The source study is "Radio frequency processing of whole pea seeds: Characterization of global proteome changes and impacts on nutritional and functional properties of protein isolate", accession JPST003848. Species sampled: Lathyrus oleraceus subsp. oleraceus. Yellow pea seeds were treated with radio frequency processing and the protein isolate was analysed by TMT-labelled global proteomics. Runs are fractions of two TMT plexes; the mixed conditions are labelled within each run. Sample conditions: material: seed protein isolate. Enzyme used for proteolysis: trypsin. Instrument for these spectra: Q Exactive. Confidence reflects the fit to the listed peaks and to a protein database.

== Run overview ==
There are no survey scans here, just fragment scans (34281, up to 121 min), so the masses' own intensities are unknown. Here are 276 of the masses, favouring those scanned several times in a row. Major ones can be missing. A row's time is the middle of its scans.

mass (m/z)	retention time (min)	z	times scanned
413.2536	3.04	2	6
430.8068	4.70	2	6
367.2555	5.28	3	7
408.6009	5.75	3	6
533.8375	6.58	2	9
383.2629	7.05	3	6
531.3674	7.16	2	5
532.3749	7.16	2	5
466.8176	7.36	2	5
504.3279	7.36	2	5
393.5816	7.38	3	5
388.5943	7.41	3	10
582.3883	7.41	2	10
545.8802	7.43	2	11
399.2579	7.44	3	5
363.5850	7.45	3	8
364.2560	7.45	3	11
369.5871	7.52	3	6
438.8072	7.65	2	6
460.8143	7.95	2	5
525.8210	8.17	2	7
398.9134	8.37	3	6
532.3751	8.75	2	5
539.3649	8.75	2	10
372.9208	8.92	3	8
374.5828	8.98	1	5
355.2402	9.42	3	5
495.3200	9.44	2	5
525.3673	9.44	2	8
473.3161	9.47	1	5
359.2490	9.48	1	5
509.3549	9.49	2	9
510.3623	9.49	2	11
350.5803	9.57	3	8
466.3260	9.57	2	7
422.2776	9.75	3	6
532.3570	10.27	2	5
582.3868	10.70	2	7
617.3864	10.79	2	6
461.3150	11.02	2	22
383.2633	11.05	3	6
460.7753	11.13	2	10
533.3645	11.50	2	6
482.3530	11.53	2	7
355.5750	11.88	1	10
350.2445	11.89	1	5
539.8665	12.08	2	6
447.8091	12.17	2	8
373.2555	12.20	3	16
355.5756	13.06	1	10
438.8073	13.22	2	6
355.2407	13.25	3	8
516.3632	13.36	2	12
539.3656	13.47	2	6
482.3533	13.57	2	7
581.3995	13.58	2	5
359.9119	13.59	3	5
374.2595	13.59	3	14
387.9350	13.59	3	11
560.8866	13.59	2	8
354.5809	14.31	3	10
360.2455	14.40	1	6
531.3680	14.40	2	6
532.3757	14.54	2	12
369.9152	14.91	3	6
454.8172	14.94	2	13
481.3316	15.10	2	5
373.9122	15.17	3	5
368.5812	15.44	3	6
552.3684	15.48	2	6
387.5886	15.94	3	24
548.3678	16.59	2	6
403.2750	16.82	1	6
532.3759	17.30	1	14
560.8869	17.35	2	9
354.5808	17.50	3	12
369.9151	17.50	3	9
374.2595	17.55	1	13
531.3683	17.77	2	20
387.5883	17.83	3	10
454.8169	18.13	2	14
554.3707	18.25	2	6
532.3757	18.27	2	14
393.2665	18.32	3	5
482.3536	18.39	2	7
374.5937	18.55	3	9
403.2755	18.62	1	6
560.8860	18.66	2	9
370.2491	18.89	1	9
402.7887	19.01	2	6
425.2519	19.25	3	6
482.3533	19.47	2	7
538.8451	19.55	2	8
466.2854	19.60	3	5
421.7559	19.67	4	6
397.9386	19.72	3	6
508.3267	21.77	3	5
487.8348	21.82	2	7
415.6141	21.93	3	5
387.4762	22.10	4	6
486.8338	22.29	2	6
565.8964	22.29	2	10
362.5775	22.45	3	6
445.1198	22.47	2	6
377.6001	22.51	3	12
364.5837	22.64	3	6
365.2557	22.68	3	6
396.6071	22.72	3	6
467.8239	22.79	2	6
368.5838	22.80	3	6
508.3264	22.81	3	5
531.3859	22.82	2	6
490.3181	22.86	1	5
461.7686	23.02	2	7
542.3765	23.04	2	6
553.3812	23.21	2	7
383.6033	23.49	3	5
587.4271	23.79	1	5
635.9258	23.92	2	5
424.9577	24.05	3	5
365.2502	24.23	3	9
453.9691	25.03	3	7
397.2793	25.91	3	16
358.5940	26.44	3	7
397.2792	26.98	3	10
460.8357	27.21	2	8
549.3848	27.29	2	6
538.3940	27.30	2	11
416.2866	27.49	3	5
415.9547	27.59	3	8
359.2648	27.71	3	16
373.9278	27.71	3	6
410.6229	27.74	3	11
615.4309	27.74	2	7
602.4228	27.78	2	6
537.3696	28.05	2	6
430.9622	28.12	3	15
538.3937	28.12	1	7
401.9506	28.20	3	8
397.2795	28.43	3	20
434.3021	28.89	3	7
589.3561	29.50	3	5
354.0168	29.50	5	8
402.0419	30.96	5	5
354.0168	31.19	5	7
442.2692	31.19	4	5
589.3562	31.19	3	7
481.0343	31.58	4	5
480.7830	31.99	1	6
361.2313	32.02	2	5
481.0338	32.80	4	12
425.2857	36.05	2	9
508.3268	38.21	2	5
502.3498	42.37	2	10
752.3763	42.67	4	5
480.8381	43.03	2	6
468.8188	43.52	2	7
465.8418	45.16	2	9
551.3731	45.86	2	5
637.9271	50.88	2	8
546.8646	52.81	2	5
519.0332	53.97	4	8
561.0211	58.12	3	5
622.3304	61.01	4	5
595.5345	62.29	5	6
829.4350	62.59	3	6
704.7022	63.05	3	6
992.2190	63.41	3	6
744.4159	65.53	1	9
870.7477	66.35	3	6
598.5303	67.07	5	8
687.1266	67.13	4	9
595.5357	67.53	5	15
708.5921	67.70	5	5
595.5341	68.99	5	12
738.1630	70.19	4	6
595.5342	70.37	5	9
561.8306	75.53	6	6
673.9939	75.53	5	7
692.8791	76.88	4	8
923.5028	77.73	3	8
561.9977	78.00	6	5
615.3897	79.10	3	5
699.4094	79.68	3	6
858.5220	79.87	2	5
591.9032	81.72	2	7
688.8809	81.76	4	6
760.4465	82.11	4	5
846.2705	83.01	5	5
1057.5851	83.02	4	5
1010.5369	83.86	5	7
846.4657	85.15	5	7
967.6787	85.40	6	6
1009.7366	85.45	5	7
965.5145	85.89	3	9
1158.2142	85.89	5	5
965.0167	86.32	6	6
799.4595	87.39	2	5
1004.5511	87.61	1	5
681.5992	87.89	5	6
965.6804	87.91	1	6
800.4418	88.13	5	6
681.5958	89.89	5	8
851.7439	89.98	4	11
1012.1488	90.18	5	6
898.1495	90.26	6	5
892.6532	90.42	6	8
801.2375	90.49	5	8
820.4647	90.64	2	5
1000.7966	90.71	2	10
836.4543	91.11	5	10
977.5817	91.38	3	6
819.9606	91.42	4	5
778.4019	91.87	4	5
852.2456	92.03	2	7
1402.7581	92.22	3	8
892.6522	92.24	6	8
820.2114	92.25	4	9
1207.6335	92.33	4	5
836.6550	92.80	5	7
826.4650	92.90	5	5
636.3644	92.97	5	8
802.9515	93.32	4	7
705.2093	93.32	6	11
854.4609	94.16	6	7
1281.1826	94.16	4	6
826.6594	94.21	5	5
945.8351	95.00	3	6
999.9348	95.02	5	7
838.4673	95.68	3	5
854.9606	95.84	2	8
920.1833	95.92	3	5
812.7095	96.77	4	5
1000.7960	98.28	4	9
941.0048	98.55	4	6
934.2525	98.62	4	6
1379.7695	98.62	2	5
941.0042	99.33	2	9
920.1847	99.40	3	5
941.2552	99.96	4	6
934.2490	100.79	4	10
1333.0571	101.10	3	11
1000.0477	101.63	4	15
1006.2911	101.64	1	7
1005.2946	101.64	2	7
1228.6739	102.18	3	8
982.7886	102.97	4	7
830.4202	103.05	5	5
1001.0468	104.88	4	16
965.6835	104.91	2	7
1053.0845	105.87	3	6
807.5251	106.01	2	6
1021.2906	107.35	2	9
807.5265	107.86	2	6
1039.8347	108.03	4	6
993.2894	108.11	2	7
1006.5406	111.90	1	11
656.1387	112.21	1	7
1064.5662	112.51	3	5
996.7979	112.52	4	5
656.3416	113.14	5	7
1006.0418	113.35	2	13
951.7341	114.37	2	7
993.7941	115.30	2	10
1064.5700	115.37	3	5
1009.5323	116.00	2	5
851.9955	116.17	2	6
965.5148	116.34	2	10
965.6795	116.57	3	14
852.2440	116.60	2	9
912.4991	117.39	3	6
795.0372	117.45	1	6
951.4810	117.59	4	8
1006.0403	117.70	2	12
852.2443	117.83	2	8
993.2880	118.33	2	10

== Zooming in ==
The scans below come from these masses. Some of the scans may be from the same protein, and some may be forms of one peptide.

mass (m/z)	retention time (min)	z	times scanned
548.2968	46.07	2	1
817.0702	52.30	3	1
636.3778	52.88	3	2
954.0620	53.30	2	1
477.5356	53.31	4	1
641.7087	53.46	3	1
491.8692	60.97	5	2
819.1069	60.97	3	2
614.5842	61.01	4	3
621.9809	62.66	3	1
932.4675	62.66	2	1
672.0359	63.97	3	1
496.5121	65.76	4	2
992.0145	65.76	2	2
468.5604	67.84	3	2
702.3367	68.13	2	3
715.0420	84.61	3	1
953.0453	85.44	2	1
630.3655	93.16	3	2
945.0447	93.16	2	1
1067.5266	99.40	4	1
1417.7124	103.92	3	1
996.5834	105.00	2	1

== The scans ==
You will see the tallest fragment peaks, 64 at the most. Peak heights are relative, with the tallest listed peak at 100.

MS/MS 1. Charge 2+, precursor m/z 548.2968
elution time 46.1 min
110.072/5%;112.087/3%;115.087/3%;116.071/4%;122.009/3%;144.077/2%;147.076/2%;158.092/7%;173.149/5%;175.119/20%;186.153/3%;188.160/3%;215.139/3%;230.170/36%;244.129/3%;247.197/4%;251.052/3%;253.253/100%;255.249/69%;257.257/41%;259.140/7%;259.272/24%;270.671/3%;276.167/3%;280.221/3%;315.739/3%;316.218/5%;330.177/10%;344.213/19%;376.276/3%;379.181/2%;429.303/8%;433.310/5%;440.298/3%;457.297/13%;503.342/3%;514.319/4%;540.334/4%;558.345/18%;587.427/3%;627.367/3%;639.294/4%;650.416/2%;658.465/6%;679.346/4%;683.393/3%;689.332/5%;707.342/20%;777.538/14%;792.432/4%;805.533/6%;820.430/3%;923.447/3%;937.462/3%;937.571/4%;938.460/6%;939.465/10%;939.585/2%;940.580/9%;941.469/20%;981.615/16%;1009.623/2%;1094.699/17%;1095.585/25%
Putative peptide: [+229.1629]-NITC[+45.9877]LTR [85%]
Peak identities: 230.170 -> intact tag, 1095.585 -> p, 175.119 -> y1, 707.342 -> b4, 344.213 -> b1, 558.345 -> b3, 457.297 -> b2, 429.303 -> a2, 158.092 -> y1-17, 259.140 -> y2-17, 316.218 -> a1, 689.332 -> b4-18, 639.294 -> y5, 540.334 -> b3-18, 792.432 -> a5, 679.346 -> a4, 820.430 -> b5, 112.087 -> imm. R-17, 276.167 -> y2

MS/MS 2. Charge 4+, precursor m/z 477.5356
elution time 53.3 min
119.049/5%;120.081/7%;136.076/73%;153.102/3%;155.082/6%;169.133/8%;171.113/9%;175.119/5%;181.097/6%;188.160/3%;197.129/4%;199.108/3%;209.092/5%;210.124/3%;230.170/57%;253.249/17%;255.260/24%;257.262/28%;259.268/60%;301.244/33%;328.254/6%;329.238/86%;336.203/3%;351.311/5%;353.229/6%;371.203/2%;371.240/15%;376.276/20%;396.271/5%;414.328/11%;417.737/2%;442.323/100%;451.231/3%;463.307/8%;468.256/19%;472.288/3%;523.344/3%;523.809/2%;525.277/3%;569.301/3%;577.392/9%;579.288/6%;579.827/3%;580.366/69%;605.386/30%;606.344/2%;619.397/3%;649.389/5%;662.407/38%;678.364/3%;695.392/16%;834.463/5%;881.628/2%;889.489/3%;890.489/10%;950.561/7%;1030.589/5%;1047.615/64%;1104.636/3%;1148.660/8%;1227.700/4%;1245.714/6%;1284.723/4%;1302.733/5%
Putative peptide: (+229.16)-VLYGPTPVRDGFK(+229.16) [99%]
Peak identities: 442.323 -> b2, 329.238 -> b1, 136.076 -> imm. Y, 580.366 -> y3, 1047.615 -> y7, 230.170 -> intact tag, 662.407 -> b4, 301.244 -> a1, 605.386 -> b3, 376.276 -> y1, 468.256 -> internal PVRD, 695.392 -> y4, 414.328 -> a2, 171.113 -> internal PT-28, 577.392 -> a3, 1148.660 -> y8, 169.133 -> internal PV-28, 120.081 -> imm. F, 950.561 -> y6, 155.082 -> internal GP, 181.097 -> internal PT-18, 1245.714 -> y9, 353.229 -> internal PVR, 1030.589 -> y7-17, 1302.733 -> y10, 834.463 -> y5-17, 197.129 -> internal PV, 1227.700 -> y9-18, 1284.723 -> y10-18, 199.108 -> internal PT, 523.344 -> y2, 678.364 -> y4-17, 525.277 -> internal PVRDG, 371.203 -> internal VRD, 417.737 -> y5-17(2+)

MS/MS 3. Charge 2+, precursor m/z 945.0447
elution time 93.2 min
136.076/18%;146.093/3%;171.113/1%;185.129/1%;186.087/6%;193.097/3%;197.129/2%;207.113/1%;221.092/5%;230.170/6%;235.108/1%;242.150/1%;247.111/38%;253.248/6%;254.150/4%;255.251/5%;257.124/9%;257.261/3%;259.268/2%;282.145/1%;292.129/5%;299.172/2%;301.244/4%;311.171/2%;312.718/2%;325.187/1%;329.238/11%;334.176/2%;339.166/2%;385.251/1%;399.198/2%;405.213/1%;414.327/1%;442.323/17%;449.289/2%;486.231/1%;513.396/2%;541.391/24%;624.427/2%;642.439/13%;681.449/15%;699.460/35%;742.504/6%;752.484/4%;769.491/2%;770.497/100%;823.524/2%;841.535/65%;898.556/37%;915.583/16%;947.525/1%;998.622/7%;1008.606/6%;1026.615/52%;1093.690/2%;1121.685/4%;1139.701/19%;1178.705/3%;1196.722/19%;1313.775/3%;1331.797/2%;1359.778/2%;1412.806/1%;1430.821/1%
Putative peptide: (+229.16)-VLVTGAAGQIGYALVPM [99%]
Peak identities: 770.497 -> b6, 841.535 -> b7, 1026.615 -> b9, 247.111 -> y2, 898.556 -> b8, 699.460 -> b5, 541.391 -> b3, 1139.701 -> b10, 1196.722 -> b11, 136.076 -> imm. Y, 442.323 -> b2, 681.449 -> b5-18, 642.439 -> b4, 329.238 -> b1, 257.124 -> internal AGQ, 998.622 -> a9, 1008.606 -> b9-18, 230.170 -> intact tag, 742.504 -> a6, 186.087 -> internal GQ, 292.129 -> internal GYA, 221.092 -> internal GY, 1121.685 -> b10-18, 301.244 -> a1, 752.484 -> b6-18, 193.097 -> internal GY-28, 1178.705 -> b11-18, 334.176 -> internal IGY, 513.396 -> a3, 1359.778 -> b12, 624.427 -> b4-18, 823.524 -> b7-18, 1331.797 -> a12, 197.129 -> internal VP, 299.172 -> internal GQI, 1430.821 -> b13, 235.108 -> internal YA, 207.113 -> internal YA-28, 242.150 -> internal QI, 1412.806 -> b13-18, 171.113 -> internal IG, 405.213 -> internal IGYA, 414.327 -> a2, 185.129 -> internal AL

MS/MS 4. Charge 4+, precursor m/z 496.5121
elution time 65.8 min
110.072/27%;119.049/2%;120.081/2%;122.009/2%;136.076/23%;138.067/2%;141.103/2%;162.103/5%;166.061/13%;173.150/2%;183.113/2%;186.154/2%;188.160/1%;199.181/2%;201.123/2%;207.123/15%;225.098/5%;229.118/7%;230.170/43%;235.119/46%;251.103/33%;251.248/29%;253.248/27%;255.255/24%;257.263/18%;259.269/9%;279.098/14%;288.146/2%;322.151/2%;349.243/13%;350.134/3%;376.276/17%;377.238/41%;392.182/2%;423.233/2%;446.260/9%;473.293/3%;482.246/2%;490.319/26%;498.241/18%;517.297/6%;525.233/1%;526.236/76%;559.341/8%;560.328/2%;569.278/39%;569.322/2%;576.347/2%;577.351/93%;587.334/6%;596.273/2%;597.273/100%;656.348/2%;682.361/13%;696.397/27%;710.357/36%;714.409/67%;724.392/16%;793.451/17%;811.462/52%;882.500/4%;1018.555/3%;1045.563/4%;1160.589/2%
Putative peptide: [+229.1629]-FC[+45.9877]ALIDYAPHSNK[+229.1629] [90%]
Peak identities: 597.273 -> b3, 577.351 -> y3, 526.236 -> b2, 714.409 -> y4, 811.462 -> y5, 235.119 -> internal PH, 230.170 -> intact tag, 377.238 -> b1, 569.278 -> a3, 710.357 -> b4, 251.103 -> internal DY-28, 696.397 -> y4-18, 110.072 -> imm. H, 490.319 -> y2, 136.076 -> imm. Y, 498.241 -> a2, 793.451 -> y5-18, 376.276 -> y1, 207.123 -> internal PH-28, 279.098 -> internal DY, 349.243 -> a1, 682.361 -> a4, 559.341 -> y3-18, 229.118 -> internal ID, 225.098 -> internal HS, 1045.563 -> y7, 882.500 -> y6, 350.134 -> internal DYA, 473.293 -> y2-17, 120.081 -> imm. F, 201.123 -> internal ID-28, 1160.589 -> y8, 392.182 -> internal IDY, 322.151 -> internal PHS, 560.328 -> y3-17

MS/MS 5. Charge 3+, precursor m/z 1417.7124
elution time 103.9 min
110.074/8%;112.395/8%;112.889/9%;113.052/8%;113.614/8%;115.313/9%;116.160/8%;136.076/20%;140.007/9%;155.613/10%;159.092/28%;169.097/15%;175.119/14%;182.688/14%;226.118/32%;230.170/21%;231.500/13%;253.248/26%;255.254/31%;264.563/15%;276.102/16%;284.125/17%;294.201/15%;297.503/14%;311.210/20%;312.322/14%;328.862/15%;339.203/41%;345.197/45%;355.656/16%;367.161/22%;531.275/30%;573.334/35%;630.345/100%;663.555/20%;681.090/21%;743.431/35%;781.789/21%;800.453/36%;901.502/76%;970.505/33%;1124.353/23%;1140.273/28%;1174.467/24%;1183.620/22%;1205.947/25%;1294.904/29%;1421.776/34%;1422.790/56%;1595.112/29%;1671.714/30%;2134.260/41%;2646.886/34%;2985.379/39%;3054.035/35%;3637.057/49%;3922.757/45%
Putative peptide: (+229.16)-DWVLGTPEGTWVSMGVYSDGSYNVPAGLIYSFPVTTR [90%]
Peak identities: 630.345 -> b3, 901.502 -> b6, 1422.790 -> y13 13C, 345.197 -> b1, 339.203 -> internal PAGL, 800.453 -> b5, 743.431 -> b4, 573.334 -> y5, 1421.776 -> y13, 970.505 -> y8, 226.118 -> internal PAG, 531.275 -> b2, 159.092 -> imm. W, 230.170 -> intact tag, 136.076 -> imm. Y, 284.125 -> internal PEG, 276.102 -> internal SMG, 175.119 -> y1

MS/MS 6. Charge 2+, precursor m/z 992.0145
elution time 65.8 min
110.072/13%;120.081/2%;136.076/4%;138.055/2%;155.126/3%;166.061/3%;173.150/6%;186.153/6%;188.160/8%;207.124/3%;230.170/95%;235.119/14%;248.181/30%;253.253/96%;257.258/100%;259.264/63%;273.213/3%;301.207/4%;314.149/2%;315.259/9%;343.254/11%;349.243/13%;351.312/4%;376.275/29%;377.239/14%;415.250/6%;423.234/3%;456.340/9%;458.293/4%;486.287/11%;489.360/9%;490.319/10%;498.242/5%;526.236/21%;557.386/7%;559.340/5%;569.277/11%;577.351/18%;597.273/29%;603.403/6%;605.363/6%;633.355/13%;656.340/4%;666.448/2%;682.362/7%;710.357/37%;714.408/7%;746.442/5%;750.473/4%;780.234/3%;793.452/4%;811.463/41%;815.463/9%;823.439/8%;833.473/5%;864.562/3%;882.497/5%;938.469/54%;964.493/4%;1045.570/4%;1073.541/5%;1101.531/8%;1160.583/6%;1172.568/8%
The same neutral mass as scan 4, in a different charge state and at about the same time. Recurring here: that scan's y1, y2, y3, y4, y5, y6, y7 and y8.
Putative peptide: [+229.1629]-FC[+45.9877]ALIDYAPHSNK[+229.1629] [90%]
Peak identities: 230.170 -> intact tag, 938.469 -> b6, 811.463 -> y5, 710.357 -> b4, 597.273 -> b3, 376.275 -> y1, 526.236 -> b2, 577.351 -> y3, 377.239 -> b1, 110.072 -> imm. H, 349.243 -> a1, 569.277 -> a3, 490.319 -> y2, 823.439 -> b5, 1172.568 -> b8, 1101.531 -> b7, 714.408 -> y4, 682.362 -> a4, 1160.583 -> y8, 498.242 -> a2, 882.497 -> y6, 1073.541 -> a7, 559.340 -> y3-18, 793.452 -> y5-18, 1045.570 -> y7, 136.076 -> imm. Y, 120.081 -> imm. F

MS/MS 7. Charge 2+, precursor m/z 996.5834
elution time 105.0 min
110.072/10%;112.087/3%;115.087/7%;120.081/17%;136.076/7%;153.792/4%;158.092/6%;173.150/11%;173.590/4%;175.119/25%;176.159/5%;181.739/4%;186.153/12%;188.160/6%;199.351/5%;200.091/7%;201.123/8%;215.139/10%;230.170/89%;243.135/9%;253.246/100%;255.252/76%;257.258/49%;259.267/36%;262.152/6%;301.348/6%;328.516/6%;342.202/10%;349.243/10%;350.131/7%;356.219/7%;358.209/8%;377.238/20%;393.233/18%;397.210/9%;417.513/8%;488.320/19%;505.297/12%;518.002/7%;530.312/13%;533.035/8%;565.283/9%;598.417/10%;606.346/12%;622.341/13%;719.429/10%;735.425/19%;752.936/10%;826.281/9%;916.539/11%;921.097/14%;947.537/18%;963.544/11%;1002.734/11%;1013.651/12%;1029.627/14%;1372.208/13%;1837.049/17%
Putative peptide: (+229.16)-YQTLIDLSVIEILSR [99%]
Peak identities: 230.170 -> intact tag, 175.119 -> y1, 488.320 -> y4, 735.425 -> b4, 393.233 -> b1, 1029.627 -> y9, 622.341 -> b3, 963.544 -> b6, 916.539 -> y8, 358.209 -> y3-17, 136.076 -> imm. Y, 262.152 -> y2, 158.092 -> y1-17, 112.087 -> imm. R-17

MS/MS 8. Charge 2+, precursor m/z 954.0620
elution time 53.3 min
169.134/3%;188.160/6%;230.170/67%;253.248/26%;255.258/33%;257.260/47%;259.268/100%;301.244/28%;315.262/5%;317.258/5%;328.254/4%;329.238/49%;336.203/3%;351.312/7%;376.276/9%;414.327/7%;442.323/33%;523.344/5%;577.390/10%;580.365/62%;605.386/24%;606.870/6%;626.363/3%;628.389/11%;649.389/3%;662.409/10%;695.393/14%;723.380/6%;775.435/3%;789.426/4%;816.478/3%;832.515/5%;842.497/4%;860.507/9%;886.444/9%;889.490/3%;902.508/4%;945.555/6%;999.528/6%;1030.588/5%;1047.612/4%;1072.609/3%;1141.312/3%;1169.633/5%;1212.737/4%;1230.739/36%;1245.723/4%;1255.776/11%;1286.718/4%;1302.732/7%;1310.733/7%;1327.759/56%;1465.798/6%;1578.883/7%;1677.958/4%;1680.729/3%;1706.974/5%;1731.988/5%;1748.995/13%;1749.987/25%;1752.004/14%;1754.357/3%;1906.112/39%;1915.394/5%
The same neutral mass as scan 2, at another charge and at about the same time. Shared peaks include scan 2's b4, y1, y2, y3, y4, y7, y9 and y10.
Putative peptide: (+229.16)-VLYGPTPVRDGFK(+229.16) [99%]
Peak identities: 230.170 -> intact tag, 580.365 -> y3, 1327.759 -> b10, 329.238 -> b1, 442.323 -> b2, 301.244 -> a1, 605.386 -> b3, 695.393 -> y4, 662.409 -> b4, 577.390 -> a3, 376.276 -> y1, 860.507 -> b6, 1578.883 -> y12, 1310.733 -> b10-17, 1302.732 -> y10, 414.327 -> a2, 945.555 -> p-17(2+), 606.870 -> b9(2+), 1465.798 -> y11, 1030.588 -> y7-17, 523.344 -> y2, 832.515 -> a6, 1212.737 -> b9, 1245.723 -> y9, 1047.612 -> y7, 842.497 -> b6-18

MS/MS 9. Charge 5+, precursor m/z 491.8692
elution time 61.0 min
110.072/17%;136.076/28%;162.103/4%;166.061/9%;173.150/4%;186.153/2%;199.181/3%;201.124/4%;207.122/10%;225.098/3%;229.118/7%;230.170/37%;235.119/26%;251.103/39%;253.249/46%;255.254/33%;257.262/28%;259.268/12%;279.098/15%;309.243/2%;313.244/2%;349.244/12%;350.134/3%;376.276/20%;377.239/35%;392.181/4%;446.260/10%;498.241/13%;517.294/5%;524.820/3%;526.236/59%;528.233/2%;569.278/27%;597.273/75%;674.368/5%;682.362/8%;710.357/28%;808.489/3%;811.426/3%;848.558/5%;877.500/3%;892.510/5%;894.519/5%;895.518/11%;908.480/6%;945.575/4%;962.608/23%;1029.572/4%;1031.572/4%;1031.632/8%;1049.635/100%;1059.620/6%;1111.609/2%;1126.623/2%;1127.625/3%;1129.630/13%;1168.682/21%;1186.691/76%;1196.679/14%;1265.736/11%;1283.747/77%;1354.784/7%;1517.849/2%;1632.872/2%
Against scan 4, the neutral mass is about 472.29 Da heavier. Recurring here: scan 4's b1, b2, b3, b4 and y1. Moved by the same mass: that scan's y2 to 962.608 (y4 here), y3 to 1049.635 (y5 here), y4 to 1186.691 (y6 here), y5 to 1283.747 (y7 here), y6 to 1354.784 (y8 here).
Putative peptide: [+229.1629]-FC[+45.9877]ALIDYAPHSNK[+229.1629]DK[+229.1629] [90%]
Peak identities: 1049.635 -> y5, 1283.747 -> y7, 1186.691 -> y6, 597.273 -> b3, 526.236 -> b2, 251.103 -> internal DY-28, 230.170 -> intact tag, 377.239 -> b1, 710.357 -> b4, 136.076 -> imm. Y, 569.278 -> a3, 235.119 -> internal PH, 962.608 -> y4, 1168.682 -> y6-18, 376.276 -> y1, 110.072 -> imm. H, 279.098 -> internal DY, 498.241 -> a2, 349.244 -> a1, 1265.736 -> y7-18, 207.122 -> internal PH-28, 682.362 -> a4, 1031.632 -> y5-18, 229.118 -> internal ID, 1354.784 -> y8, 908.480 -> internal PHSNK[+229.1629]D, 848.558 -> y3, 674.368 -> internal SNK[+229.1629]D, 201.124 -> internal ID-28, 392.181 -> internal IDY, 945.575 -> y4-17, 225.098 -> internal HS, 350.134 -> internal DYA, 1632.872 -> y10, 1517.849 -> y9

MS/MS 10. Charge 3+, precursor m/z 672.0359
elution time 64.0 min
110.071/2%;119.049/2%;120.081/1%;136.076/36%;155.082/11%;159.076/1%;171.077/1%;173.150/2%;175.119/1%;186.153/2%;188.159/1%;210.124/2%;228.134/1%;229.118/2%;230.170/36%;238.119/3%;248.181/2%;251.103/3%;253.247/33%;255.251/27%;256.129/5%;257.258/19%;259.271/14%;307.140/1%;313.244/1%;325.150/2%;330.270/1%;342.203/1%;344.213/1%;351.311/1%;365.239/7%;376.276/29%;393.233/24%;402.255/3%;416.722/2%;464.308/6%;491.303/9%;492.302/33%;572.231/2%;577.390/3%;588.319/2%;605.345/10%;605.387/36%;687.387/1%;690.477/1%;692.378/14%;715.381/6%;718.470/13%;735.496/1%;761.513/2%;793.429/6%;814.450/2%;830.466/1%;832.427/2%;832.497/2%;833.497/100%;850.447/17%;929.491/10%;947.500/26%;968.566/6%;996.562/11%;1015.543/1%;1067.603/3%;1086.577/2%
Putative peptide: (+229.16)-YVLLDYAPGTSNDK(+229.16) [99%]
Peak identities: 833.497 -> b5, 605.387 -> b3, 230.170 -> intact tag, 136.076 -> imm. Y, 492.302 -> b2, 376.276 -> y1, 947.500 -> y7, 393.233 -> b1, 850.447 -> y6, 692.378 -> y4, 718.470 -> b4, 155.082 -> internal PG, 996.562 -> b6, 929.491 -> y7-18, 605.345 -> y3, 491.303 -> y2, 365.239 -> a1, 968.566 -> a6, 793.429 -> y5, 464.308 -> a2, 256.129 -> internal PGT, 1067.603 -> b7, 238.119 -> internal PGT-18, 577.390 -> a3, 588.319 -> y3-17, 229.118 -> internal LD, 416.722 -> y6-18(2+), 572.231 -> internal PGTSND, 342.203 -> internal LLD, 690.477 -> a4, 159.076 -> internal GT

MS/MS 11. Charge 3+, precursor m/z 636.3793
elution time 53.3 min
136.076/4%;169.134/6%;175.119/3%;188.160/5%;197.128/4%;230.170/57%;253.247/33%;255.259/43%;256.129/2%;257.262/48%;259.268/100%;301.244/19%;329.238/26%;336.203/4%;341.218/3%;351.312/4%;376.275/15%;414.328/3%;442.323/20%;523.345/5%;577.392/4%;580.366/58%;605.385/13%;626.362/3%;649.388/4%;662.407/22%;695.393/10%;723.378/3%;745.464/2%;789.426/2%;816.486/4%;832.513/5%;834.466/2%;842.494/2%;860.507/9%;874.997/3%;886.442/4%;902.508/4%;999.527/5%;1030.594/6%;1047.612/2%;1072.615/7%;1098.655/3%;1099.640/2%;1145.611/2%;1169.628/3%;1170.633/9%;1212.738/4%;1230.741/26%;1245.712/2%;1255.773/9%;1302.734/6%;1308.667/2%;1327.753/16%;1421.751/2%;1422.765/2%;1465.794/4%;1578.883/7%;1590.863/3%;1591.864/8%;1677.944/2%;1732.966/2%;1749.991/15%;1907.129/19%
The same neutral mass as scan 2, at another charge and at about the same time. Shared peaks include that scan's b4, y1, y2, y3, y4, y7, y9 and y10.
Putative peptide: (+229.16)-VLYGPTPVRDGFK(+229.16) [99%]
Peak identities: 580.366 -> y3, 230.170 -> intact tag, 329.238 -> b1, 662.407 -> b4, 442.323 -> b2, 301.244 -> a1, 1327.753 -> b10, 376.275 -> y1, 605.385 -> b3, 695.393 -> y4, 860.507 -> b6, 1578.883 -> y12, 1030.594 -> y7-17, 1302.734 -> y10, 832.513 -> a6, 523.345 -> y2, 1212.738 -> b9, 1465.794 -> y11, 136.076 -> imm. Y, 577.392 -> a3, 414.328 -> a2, 1245.712 -> y9, 834.466 -> y5-17, 1047.612 -> y7, 842.494 -> b6-18, 256.129 -> internal GPT

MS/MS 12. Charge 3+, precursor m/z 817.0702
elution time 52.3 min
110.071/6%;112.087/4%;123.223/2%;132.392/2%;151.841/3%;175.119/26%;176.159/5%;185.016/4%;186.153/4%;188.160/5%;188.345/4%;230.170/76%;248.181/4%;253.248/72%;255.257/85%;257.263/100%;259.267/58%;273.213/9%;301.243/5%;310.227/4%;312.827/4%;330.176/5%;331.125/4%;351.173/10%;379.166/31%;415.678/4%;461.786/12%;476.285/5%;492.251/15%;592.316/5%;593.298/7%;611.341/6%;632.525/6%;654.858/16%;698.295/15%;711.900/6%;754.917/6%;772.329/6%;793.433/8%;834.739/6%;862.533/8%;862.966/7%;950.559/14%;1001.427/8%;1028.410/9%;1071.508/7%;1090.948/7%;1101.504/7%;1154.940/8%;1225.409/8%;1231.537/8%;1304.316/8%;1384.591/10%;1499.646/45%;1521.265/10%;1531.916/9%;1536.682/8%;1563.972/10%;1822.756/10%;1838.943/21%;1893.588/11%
Putative peptide: [+229.1629]-C[+45.9877]ITK[+229.1629]PSSSLSGGESSC[+45.9877]ISR [90%]
Peak identities: 230.170 -> intact tag, 1499.646 -> y15, 379.166 -> b1, 175.119 -> y1, 1838.943 -> b14, 654.858 -> b8(2+), 698.295 -> y6, 492.251 -> b2, 950.559 -> b4, 1384.591 -> y14-18, 351.173 -> a1, 1028.410 -> y10, 593.298 -> b3, 611.341 -> b7(2+), 754.917 -> b10(2+), 112.087 -> imm. R-17, 331.125 -> internal SGGE

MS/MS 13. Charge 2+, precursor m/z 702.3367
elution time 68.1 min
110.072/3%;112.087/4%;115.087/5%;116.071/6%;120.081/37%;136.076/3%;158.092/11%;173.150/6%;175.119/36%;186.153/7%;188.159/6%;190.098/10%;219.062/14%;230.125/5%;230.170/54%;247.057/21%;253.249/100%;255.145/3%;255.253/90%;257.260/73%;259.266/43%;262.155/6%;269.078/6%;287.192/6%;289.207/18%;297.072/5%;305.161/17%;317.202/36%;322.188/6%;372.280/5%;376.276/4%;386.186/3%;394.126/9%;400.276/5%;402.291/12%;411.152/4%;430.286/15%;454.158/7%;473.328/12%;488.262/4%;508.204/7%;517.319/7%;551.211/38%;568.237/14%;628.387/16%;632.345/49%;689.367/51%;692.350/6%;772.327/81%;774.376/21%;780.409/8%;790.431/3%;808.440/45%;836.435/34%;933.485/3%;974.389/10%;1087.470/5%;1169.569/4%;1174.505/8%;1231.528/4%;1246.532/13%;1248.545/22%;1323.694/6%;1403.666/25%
Putative peptide: [+229.1629]-SISN[+0.9840]GFPC[+45.9877]FR [90%]
Peak identities: 772.327 -> y6, 230.170 -> intact tag, 689.367 -> b5, 632.345 -> b4, 808.440 -> a6, 551.211 -> y4-17, 120.081 -> imm. F, 175.119 -> y1, 317.202 -> b1, 836.435 -> b6, 1403.666 -> p, 247.057 -> internal PC[+45.9877], 289.207 -> a1, 305.161 -> y2-17, 430.286 -> b2, 568.237 -> y4, 219.062 -> internal PC[+45.9877]-28, 402.291 -> a2, 158.092 -> y1-17, 974.389 -> y8, 394.126 -> internal FPC[+45.9877], 454.158 -> y3-17, 517.319 -> b3, 322.188 -> y2, 269.078 -> internal C[+45.9877]F-28, 1087.470 -> y9, 297.072 -> internal C[+45.9877]F, 112.087 -> imm. R-17, 933.485 -> b7

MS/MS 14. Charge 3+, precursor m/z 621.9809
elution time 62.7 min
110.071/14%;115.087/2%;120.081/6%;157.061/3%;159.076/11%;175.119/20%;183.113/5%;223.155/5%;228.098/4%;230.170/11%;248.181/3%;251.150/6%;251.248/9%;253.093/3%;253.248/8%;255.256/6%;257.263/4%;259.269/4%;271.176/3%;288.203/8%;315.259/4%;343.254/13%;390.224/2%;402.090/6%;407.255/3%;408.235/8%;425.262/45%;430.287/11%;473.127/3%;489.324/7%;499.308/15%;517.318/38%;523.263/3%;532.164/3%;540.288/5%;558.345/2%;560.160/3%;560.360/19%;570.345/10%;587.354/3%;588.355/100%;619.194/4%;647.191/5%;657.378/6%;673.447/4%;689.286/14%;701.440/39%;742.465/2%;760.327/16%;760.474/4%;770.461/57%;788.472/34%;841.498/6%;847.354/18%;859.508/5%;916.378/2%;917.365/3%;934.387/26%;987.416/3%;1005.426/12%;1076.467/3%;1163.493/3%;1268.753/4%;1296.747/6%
Putative peptide: [+229.1629]-LSSALSAASSAC[+45.9877]DHIR [90%]
Peak identities: 588.355 -> b4, 770.461 -> b6-18, 425.262 -> y3, 701.440 -> b5, 517.318 -> b3, 788.472 -> b6, 934.387 -> y8, 175.119 -> y1, 560.360 -> a4, 847.354 -> y7, 760.327 -> y6, 499.308 -> b3-18, 689.286 -> y5, 110.071 -> imm. H, 343.254 -> b1, 1005.426 -> y9, 159.076 -> internal SA, 230.170 -> intact tag, 430.287 -> b2, 570.345 -> b4-18, 408.235 -> y3-17, 288.203 -> y2, 489.324 -> a3, 402.090 -> internal C[+45.9877]DH, 251.150 -> internal HI, 841.498 -> b7-18, 540.288 -> y4, 223.155 -> internal HI-28, 859.508 -> b7, 673.447 -> a5, 760.474 -> a6, 315.259 -> a1, 253.093 -> internal DH, 1076.467 -> y10, 1163.493 -> y11, 473.127 -> internal AC[+45.9877]DH, 917.365 -> y8-17, 987.416 -> y9-18, 523.263 -> y4-17, 271.176 -> y2-17, 916.378 -> y8-18

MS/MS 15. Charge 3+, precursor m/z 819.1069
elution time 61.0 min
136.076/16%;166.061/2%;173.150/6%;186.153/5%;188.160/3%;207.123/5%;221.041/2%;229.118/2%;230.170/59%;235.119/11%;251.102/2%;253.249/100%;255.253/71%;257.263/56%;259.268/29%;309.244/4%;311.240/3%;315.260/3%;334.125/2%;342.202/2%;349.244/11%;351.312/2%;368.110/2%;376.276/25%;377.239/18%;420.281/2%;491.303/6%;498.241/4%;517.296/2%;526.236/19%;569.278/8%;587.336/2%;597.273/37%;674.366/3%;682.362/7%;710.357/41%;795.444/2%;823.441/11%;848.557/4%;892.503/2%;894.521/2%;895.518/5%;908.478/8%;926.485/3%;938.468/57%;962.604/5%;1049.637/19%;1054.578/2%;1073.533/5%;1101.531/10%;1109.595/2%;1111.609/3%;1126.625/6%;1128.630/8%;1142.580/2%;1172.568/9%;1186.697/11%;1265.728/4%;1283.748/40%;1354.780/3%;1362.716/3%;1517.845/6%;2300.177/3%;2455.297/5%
Same neutral mass as scan 9, in a different charge state and at about the same time. Recurring here: scan 9's y1, y3, y4, y5, y6, y7, y8 and y9.
Putative peptide: [+229.1629]-FC[+45.9877]ALIDYAPHSNK[+229.1629]DK[+229.1629] [90%]
Peak identities: 230.170 -> intact tag, 938.468 -> b6, 710.357 -> b4, 1283.748 -> y7, 597.273 -> b3, 376.276 -> y1, 526.236 -> b2, 1049.637 -> y5, 377.239 -> b1, 136.076 -> imm. Y, 349.244 -> a1, 823.441 -> b5, 1186.697 -> y6, 235.119 -> internal PH, 1101.531 -> b7, 1172.568 -> b8, 569.278 -> a3, 908.478 -> internal PHSNK[+229.1629]D, 682.362 -> a4, 1517.845 -> y9, 491.303 -> y2, 2455.297 -> p, 207.123 -> internal PH-28, 1073.533 -> a7, 962.604 -> y4, 498.241 -> a2, 1265.728 -> y7-18, 848.557 -> y3, 674.366 -> internal SNK[+229.1629]D, 1354.780 -> y8, 334.125 -> internal C[+45.9877]AL, 229.118 -> internal ID, 221.041 -> internal C[+45.9877]A, 342.202 -> internal LID, 587.336 -> internal NK[+229.1629]D, 795.444 -> a5

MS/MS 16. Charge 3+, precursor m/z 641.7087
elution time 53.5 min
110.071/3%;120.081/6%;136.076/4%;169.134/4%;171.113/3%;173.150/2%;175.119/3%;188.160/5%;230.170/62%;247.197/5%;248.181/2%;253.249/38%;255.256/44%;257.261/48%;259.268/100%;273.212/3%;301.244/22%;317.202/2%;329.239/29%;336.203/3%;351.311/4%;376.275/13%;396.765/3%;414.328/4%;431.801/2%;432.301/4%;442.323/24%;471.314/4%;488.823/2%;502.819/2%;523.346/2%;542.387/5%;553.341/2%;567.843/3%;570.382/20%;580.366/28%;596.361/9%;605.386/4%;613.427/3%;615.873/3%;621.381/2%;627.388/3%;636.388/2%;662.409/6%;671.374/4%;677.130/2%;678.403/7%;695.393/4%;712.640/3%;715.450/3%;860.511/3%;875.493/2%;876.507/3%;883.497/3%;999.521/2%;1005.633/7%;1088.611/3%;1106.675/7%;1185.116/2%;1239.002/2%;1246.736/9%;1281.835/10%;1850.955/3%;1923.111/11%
Putative peptide: (+229.16)-VLYGPTP(+15.99)VRDGFK(+229.16) [40%]; else (+229.16)-VLYGP(+15.99)TPVRDGFK(+229.16) [30%]
The site of the modification is ambiguous.
Peak identities, taking the likeliest candidate: 230.170 -> intact tag, 329.239 -> b1, 580.366 -> y3, 442.323 -> b2, 301.244 -> a1, 376.275 -> y1, 1923.111 -> p, 120.081 -> imm. F, 662.409 -> b4, 695.393 -> y4, 605.386 -> b3, 414.328 -> a2, 136.076 -> imm. Y, 860.511 -> b6, 523.346 -> y2

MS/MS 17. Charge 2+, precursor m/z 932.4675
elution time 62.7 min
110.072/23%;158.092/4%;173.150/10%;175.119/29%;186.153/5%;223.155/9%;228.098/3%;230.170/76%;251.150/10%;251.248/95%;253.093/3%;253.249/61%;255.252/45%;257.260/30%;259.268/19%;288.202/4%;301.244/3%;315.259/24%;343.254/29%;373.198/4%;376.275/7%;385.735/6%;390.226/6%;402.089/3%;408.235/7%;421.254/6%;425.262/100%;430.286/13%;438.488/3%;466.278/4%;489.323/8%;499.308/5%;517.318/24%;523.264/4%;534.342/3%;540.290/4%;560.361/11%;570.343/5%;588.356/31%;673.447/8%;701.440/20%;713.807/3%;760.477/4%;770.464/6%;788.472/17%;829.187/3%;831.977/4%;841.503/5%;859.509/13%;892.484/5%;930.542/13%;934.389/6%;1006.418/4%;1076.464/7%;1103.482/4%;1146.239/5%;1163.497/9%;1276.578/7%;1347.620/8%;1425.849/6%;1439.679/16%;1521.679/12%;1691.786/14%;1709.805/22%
The same neutral mass as scan 14, at another charge and at about the same time. The peaks in common include that scan's b7, y1, y2, y3, y4, y8, y10 and y11.
Putative peptide: [+229.1629]-LSSALSAASSAC[+45.9877]DHIR [90%]
Peak identities: 425.262 -> y3, 230.170 -> intact tag, 588.356 -> b4, 343.254 -> b1, 175.119 -> y1, 315.259 -> a1, 517.318 -> b3, 110.072 -> imm. H, 701.440 -> b5, 788.472 -> b6, 1439.679 -> b13, 859.509 -> b7, 930.542 -> b8, 430.286 -> b2, 1521.679 -> y15, 560.361 -> a4, 251.150 -> internal HI, 1163.497 -> y11, 223.155 -> internal HI-28, 673.447 -> a5, 489.323 -> a3, 1347.620 -> y13, 1276.578 -> y12, 408.235 -> y3-17, 1076.464 -> y10, 770.464 -> b6-18, 934.389 -> y8, 841.503 -> b7-18, 499.308 -> b3-18, 570.343 -> b4-18, 760.477 -> a6, 158.092 -> y1-17, 523.264 -> y4-17, 288.202 -> y2, 540.290 -> y4, 402.089 -> internal C[+45.9877]DH, 253.093 -> internal DH

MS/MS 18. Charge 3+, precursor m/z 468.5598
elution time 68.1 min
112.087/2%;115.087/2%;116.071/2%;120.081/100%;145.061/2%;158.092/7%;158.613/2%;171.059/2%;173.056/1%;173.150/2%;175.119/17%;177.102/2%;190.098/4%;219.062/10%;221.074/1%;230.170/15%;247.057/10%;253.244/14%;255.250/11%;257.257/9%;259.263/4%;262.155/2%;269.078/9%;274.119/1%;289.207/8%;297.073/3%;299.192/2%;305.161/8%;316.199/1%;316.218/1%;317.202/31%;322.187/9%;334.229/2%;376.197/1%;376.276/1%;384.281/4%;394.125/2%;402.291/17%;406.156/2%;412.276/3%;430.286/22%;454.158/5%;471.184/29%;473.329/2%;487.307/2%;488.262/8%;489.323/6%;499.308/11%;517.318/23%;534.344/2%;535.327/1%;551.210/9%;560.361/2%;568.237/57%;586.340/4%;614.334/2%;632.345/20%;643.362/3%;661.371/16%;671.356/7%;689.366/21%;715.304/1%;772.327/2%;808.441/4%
Same neutral mass as scan 13, at another charge and at about the same time. The peaks in common include scan 13's b2, b3, b4, b5, y1, y2, y4 and y6.
Putative peptide: [+229.1629]-SISN[+0.9840]GFPC[+45.9877]FR [90%]
Peak identities: 120.081 -> imm. F, 568.237 -> y4, 317.202 -> b1, 471.184 -> y3, 517.318 -> b3, 430.286 -> b2, 689.366 -> b5, 632.345 -> b4, 402.291 -> a2, 175.119 -> y1, 661.371 -> a5, 230.170 -> intact tag, 499.308 -> b3-18, 247.057 -> internal PC[+45.9877], 219.062 -> internal PC[+45.9877]-28, 322.187 -> y2, 269.078 -> internal C[+45.9877]F-28, 551.210 -> y4-17, 305.161 -> y2-17, 289.207 -> a1, 671.356 -> b5-18, 158.092 -> y1-17, 489.323 -> a3, 454.158 -> y3-17, 412.276 -> b2-18, 297.073 -> internal C[+45.9877]F, 772.327 -> y6, 614.334 -> b4-18, 394.125 -> internal FPC[+45.9877], 112.087 -> imm. R-17, 145.061 -> internal N[+0.9840]G-28, 715.304 -> y5, 173.056 -> internal N[+0.9840]G

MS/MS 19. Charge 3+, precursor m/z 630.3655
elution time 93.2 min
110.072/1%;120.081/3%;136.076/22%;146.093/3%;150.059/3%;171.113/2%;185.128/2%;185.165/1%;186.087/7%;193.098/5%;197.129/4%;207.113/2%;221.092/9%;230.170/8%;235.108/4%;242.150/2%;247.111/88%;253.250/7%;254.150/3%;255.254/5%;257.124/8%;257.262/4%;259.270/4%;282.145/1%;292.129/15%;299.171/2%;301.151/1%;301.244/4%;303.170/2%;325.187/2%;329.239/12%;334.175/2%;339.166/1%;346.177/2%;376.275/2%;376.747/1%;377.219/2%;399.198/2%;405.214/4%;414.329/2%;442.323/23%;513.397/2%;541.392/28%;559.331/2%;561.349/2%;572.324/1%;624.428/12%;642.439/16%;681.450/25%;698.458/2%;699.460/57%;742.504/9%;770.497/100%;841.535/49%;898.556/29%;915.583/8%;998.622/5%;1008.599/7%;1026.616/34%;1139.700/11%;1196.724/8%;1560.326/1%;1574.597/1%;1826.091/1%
The same neutral mass as scan 3, at another charge and at about the same time. The peaks in common include scan 3's b5, b6, b7, b8, b9, b10, b11 and y2.
Putative peptide: (+229.16)-VLVTGAAGQIGYALVPM [99%]
Peak identities: 770.497 -> b6, 247.111 -> y2, 699.460 -> b5, 841.535 -> b7, 1026.616 -> b9, 898.556 -> b8, 541.392 -> b3, 681.450 -> b5-18, 442.323 -> b2, 136.076 -> imm. Y, 642.439 -> b4, 292.129 -> internal GYA, 329.239 -> b1, 624.428 -> b4-18, 1139.700 -> b10, 742.504 -> a6, 221.092 -> internal GY, 230.170 -> intact tag, 1196.724 -> b11, 257.124 -> internal AGQ, 186.087 -> internal GQ, 1008.599 -> b9-18, 998.622 -> a9, 193.098 -> internal GY-28, 197.129 -> internal VP, 301.244 -> a1, 235.108 -> internal YA, 405.214 -> internal IGYA, 150.059 -> y1, 334.175 -> internal IGY, 207.113 -> internal YA-28, 414.329 -> a2, 185.128 -> internal AL, 299.171 -> internal GQI, 346.177 -> y3, 171.113 -> internal IG, 513.397 -> a3, 242.150 -> internal QI, 301.151 -> internal TGAA

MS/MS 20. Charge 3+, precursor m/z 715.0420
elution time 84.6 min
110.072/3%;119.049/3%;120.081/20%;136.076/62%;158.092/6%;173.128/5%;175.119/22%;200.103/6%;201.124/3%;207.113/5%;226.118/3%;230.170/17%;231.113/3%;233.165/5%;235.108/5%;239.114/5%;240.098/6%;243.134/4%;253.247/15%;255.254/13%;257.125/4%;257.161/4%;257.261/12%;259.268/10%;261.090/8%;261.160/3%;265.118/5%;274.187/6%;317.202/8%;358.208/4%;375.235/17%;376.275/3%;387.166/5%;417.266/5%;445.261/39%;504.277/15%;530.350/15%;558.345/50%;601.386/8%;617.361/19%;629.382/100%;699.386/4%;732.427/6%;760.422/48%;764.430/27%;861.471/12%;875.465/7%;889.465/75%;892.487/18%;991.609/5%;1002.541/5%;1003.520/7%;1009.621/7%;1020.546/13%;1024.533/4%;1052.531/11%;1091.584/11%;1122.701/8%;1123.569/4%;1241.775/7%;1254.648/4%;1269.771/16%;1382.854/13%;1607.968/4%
Putative peptide: (+229.16)-SQLAMEYAQQFLETVR [99%]
Peak identities: 629.382 -> b4, 889.465 -> b6, 136.076 -> imm. Y, 558.345 -> b3, 760.422 -> b5, 445.261 -> b2, 764.430 -> y6, 175.119 -> y1, 120.081 -> imm. F, 617.361 -> y5, 892.487 -> y7, 375.235 -> y3, 230.170 -> intact tag, 504.277 -> y4, 530.350 -> a3, 1020.546 -> y8, 861.471 -> a6, 1091.584 -> y9, 1052.531 -> b7, 261.090 -> internal ME, 317.202 -> b1, 601.386 -> a4, 1003.520 -> y8-17, 875.465 -> y7-17, 200.103 -> internal AQ, 274.187 -> y2, 732.427 -> a5, 158.092 -> y1-17, 233.165 -> internal FL-28, 173.128 -> internal TV-28, 417.266 -> a2, 207.113 -> internal YA-28, 235.108 -> internal YA, 1002.541 -> y8-18, 243.134 -> internal LE, 1254.648 -> y10, 358.208 -> y3-17, 257.125 -> internal QQ, 1024.533 -> a7, 1123.569 -> b8, 257.161 -> y2-17, 201.124 -> internal TV, 261.160 -> internal FL

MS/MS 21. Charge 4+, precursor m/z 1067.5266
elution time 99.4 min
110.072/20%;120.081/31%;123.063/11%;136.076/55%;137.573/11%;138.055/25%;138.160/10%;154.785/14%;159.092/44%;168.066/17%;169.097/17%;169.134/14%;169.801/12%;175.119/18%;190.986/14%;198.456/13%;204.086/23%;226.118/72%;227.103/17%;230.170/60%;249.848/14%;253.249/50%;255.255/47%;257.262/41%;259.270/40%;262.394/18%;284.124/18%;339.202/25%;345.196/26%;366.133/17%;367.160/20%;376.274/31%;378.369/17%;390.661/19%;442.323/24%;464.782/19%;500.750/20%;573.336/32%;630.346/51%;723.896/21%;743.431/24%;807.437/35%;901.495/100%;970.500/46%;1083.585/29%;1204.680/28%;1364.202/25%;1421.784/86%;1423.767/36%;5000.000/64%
Compared with scan 5, the neutral mass is about 15.96 Da heavier. The peaks in common include that scan's b1, b3, b4, b6, y1, y5, y8 and y13.
Putative peptide: (+229.16)-DWVLGTPEGTWVSM(+15.99)GVYSDGSYNVPAGLIYSFPVTTR [90%]
Peak identities: 901.495 -> b6, 1421.784 -> y13, 226.118 -> internal PAG, 230.170 -> intact tag, 136.076 -> imm. Y, 630.346 -> b3, 970.500 -> y8, 159.092 -> imm. W, 807.437 -> y7, 573.336 -> y5, 120.081 -> imm. F, 1083.585 -> y9, 345.196 -> b1, 339.202 -> internal PAGL, 743.431 -> b4, 284.124 -> internal PEG, 175.119 -> y1, 366.133 -> internal YSD

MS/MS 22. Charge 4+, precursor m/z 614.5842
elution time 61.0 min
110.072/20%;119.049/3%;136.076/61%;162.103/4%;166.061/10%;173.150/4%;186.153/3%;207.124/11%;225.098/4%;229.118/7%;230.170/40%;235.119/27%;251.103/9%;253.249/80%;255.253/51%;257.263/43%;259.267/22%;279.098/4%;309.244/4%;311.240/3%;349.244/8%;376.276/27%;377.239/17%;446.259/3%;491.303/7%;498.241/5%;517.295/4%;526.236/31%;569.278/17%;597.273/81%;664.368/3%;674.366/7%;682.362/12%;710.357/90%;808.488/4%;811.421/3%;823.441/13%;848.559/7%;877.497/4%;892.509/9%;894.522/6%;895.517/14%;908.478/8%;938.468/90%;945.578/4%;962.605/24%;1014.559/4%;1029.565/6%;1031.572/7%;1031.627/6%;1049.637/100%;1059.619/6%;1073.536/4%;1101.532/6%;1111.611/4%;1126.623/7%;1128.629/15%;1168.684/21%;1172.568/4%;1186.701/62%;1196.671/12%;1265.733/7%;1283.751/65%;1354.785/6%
The same neutral mass as scan 9, at another charge and at about the same time. Shared peaks include that scan's b4, y1, y3, y4, y5, y6, y7 and y8.
Putative peptide: [+229.1629]-FC[+45.9877]ALIDYAPHSNK[+229.1629]DK[+229.1629] [90%]
Peak identities: 1049.637 -> y5, 938.468 -> b6, 710.357 -> b4, 597.273 -> b3, 1283.751 -> y7, 1186.701 -> y6, 136.076 -> imm. Y, 230.170 -> intact tag, 526.236 -> b2, 235.119 -> internal PH, 376.276 -> y1, 962.605 -> y4, 1168.684 -> y6-18, 110.072 -> imm. H, 569.278 -> a3, 377.239 -> b1, 823.441 -> b5, 682.362 -> a4, 207.124 -> internal PH-28, 251.103 -> internal DY-28, 349.244 -> a1, 908.478 -> internal PHSNK[+229.1629]D, 491.303 -> y2, 1265.733 -> y7-18, 229.118 -> internal ID, 848.559 -> y3, 674.366 -> internal SNK[+229.1629]D, 1031.627 -> y5-18, 1101.532 -> b7, 1354.785 -> y8, 498.241 -> a2, 1073.536 -> a7, 279.098 -> internal DY, 225.098 -> internal HS, 945.578 -> y4-17, 1172.568 -> b8

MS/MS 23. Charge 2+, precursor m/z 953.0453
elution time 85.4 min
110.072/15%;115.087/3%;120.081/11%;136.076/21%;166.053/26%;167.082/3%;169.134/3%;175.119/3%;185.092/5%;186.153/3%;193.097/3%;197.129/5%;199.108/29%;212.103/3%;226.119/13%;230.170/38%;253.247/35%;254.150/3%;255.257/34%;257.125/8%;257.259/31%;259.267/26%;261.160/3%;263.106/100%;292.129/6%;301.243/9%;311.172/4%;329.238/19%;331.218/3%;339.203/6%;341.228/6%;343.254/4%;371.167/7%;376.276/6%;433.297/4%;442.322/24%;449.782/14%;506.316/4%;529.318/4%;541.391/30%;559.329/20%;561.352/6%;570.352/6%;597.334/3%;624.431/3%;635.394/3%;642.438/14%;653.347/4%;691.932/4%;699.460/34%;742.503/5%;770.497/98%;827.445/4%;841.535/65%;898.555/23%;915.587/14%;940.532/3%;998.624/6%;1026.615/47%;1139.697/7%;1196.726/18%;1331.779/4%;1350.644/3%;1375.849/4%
Against scan 3, this peptide measures about 16.00 Da heavier. The peaks in common include scan 3's b4, b5, b6, b7, b8, b9, b10 and b11. Moved by the same mass: that scan's y2 to 263.106.
Putative peptide: (+229.16)-VLVTGAAGQIGYALVPM(+15.99) [75%]; else (+229.16)-VLVTGAAGQIGYALVP(+15.99)M [25%]
The site of the modification is ambiguous.
Peak identities, taking the likeliest candidate: 263.106 -> y2, 770.497 -> b6, 841.535 -> b7, 1026.615 -> b9, 230.170 -> intact tag, 699.460 -> b5, 541.391 -> b3, 199.108 -> y2-64, 166.053 -> y1, 442.322 -> b2, 898.555 -> b8, 136.076 -> imm. Y, 329.238 -> b1, 1196.726 -> b11, 642.438 -> b4, 301.243 -> a1, 257.125 -> internal AGQ, 1139.697 -> b10, 292.129 -> internal GYA, 998.624 -> a9, 197.129 -> internal VP, 742.503 -> a6, 624.431 -> b4-18, 169.134 -> internal VP-28

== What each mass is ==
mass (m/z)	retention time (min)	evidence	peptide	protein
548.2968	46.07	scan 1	[+229.1629]-NITC[+45.9877]LTR	a variant or close relative of Malate dehydrogenase (A0A9D4W9U4)
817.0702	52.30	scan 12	[+229.1629]-C[+45.9877]ITK[+229.1629]PSSSLSGGESSC[+45.9877]ISR	Mitochondrial import inner membrane translocase subunit (A0A9D5AGB5)
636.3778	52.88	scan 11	(+229.16)-VLYGPTPVRDGFK(+229.16)	Albumin-2 (P08688)
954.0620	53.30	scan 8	(+229.16)-VLYGPTPVRDGFK(+229.16)	Albumin-2 (P08688)
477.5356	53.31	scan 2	(+229.16)-VLYGPTPVRDGFK(+229.16)	Albumin-2 (P08688)
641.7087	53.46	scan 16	(+229.16)-VLYGPTP(+15.99)VRDGFK(+229.16) (only a guess)	Albumin-2 (P08688), if the peptide is right
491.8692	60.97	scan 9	[+229.1629]-FC[+45.9877]ALIDYAPHSNK[+229.1629]DK[+229.1629]	Albumin-2 (P08688)
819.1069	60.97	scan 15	[+229.1629]-FC[+45.9877]ALIDYAPHSNK[+229.1629]DK[+229.1629]	Albumin-2 (P08688)
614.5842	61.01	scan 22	[+229.1629]-FC[+45.9877]ALIDYAPHSNK[+229.1629]DK[+229.1629]	Albumin-2 (P08688)
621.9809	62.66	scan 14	[+229.1629]-LSSALSAASSAC[+45.9877]DHIR	Malate dehydrogenase (A0A9D4W9U4)
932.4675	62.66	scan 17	[+229.1629]-LSSALSAASSAC[+45.9877]DHIR	Malate dehydrogenase (A0A9D4W9U4)
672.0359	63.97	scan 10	(+229.16)-YVLLDYAPGTSNDK(+229.16)	Albumin-2 (P08688)
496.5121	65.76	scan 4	[+229.1629]-FC[+45.9877]ALIDYAPHSNK[+229.1629]	Albumin-2 (P08688)
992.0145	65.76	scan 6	[+229.1629]-FC[+45.9877]ALIDYAPHSNK[+229.1629]	Albumin-2 (P08688)
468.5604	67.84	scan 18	[+229.1629]-SISN[+0.9840]GFPC[+45.9877]FR	a variant or close relative of Albumin-2 (P08688)
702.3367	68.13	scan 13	[+229.1629]-SISN[+0.9840]GFPC[+45.9877]FR	a variant or close relative of Albumin-2 (P08688)
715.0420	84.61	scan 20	(+229.16)-SQLAMEYAQQFLETVR	Mitochondrial import inner membrane translocase subunit (A0A9D5AGB5)
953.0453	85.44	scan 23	(+229.16)-VLVTGAAGQIGYALVPM(+15.99) (site uncertain)	Malate dehydrogenase (A0A9D4W9U4)
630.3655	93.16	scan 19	(+229.16)-VLVTGAAGQIGYALVPM	Malate dehydrogenase (A0A9D4W9U4)
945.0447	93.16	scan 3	(+229.16)-VLVTGAAGQIGYALVPM	Malate dehydrogenase (A0A9D4W9U4)
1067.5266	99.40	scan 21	(+229.16)-DWVLGTPEGTWVSM(+15.99)GVYSDGSYNVPAGLIYSFPVTTR	a variant or close relative of Malate dehydrogenase (A0A9D4W9U4)
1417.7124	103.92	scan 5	(+229.16)-DWVLGTPEGTWVSMGVYSDGSYNVPAGLIYSFPVTTR	a variant or close relative of Malate dehydrogenase (A0A9D4W9U4)
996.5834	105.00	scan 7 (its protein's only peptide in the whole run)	(+229.16)-YQTLIDLSVIEILSR	lox1:Ps:7 (rests on one peptide)

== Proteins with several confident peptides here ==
- Scans 1, 3, 5, 14, 17, 19, 21 and 23: 4 peptides of Malate dehydrogenase (KIW84_063357, A0A9D4W9U4) or of its close relatives.
- Scans 2, 4, 6, 8, 9, 10, 11, 13, 15, 18 and 22: 5 peptides of Albumin-2 (P08688) or of its close relatives. Scan 16 may belong here too.
- Scans 12 and 20: 2 peptides of Mitochondrial import inner membrane translocase subunit (KIW84_053170, A0A9D5AGB5). These scans cover residues 58-73 and 80-98 of its 119 residues.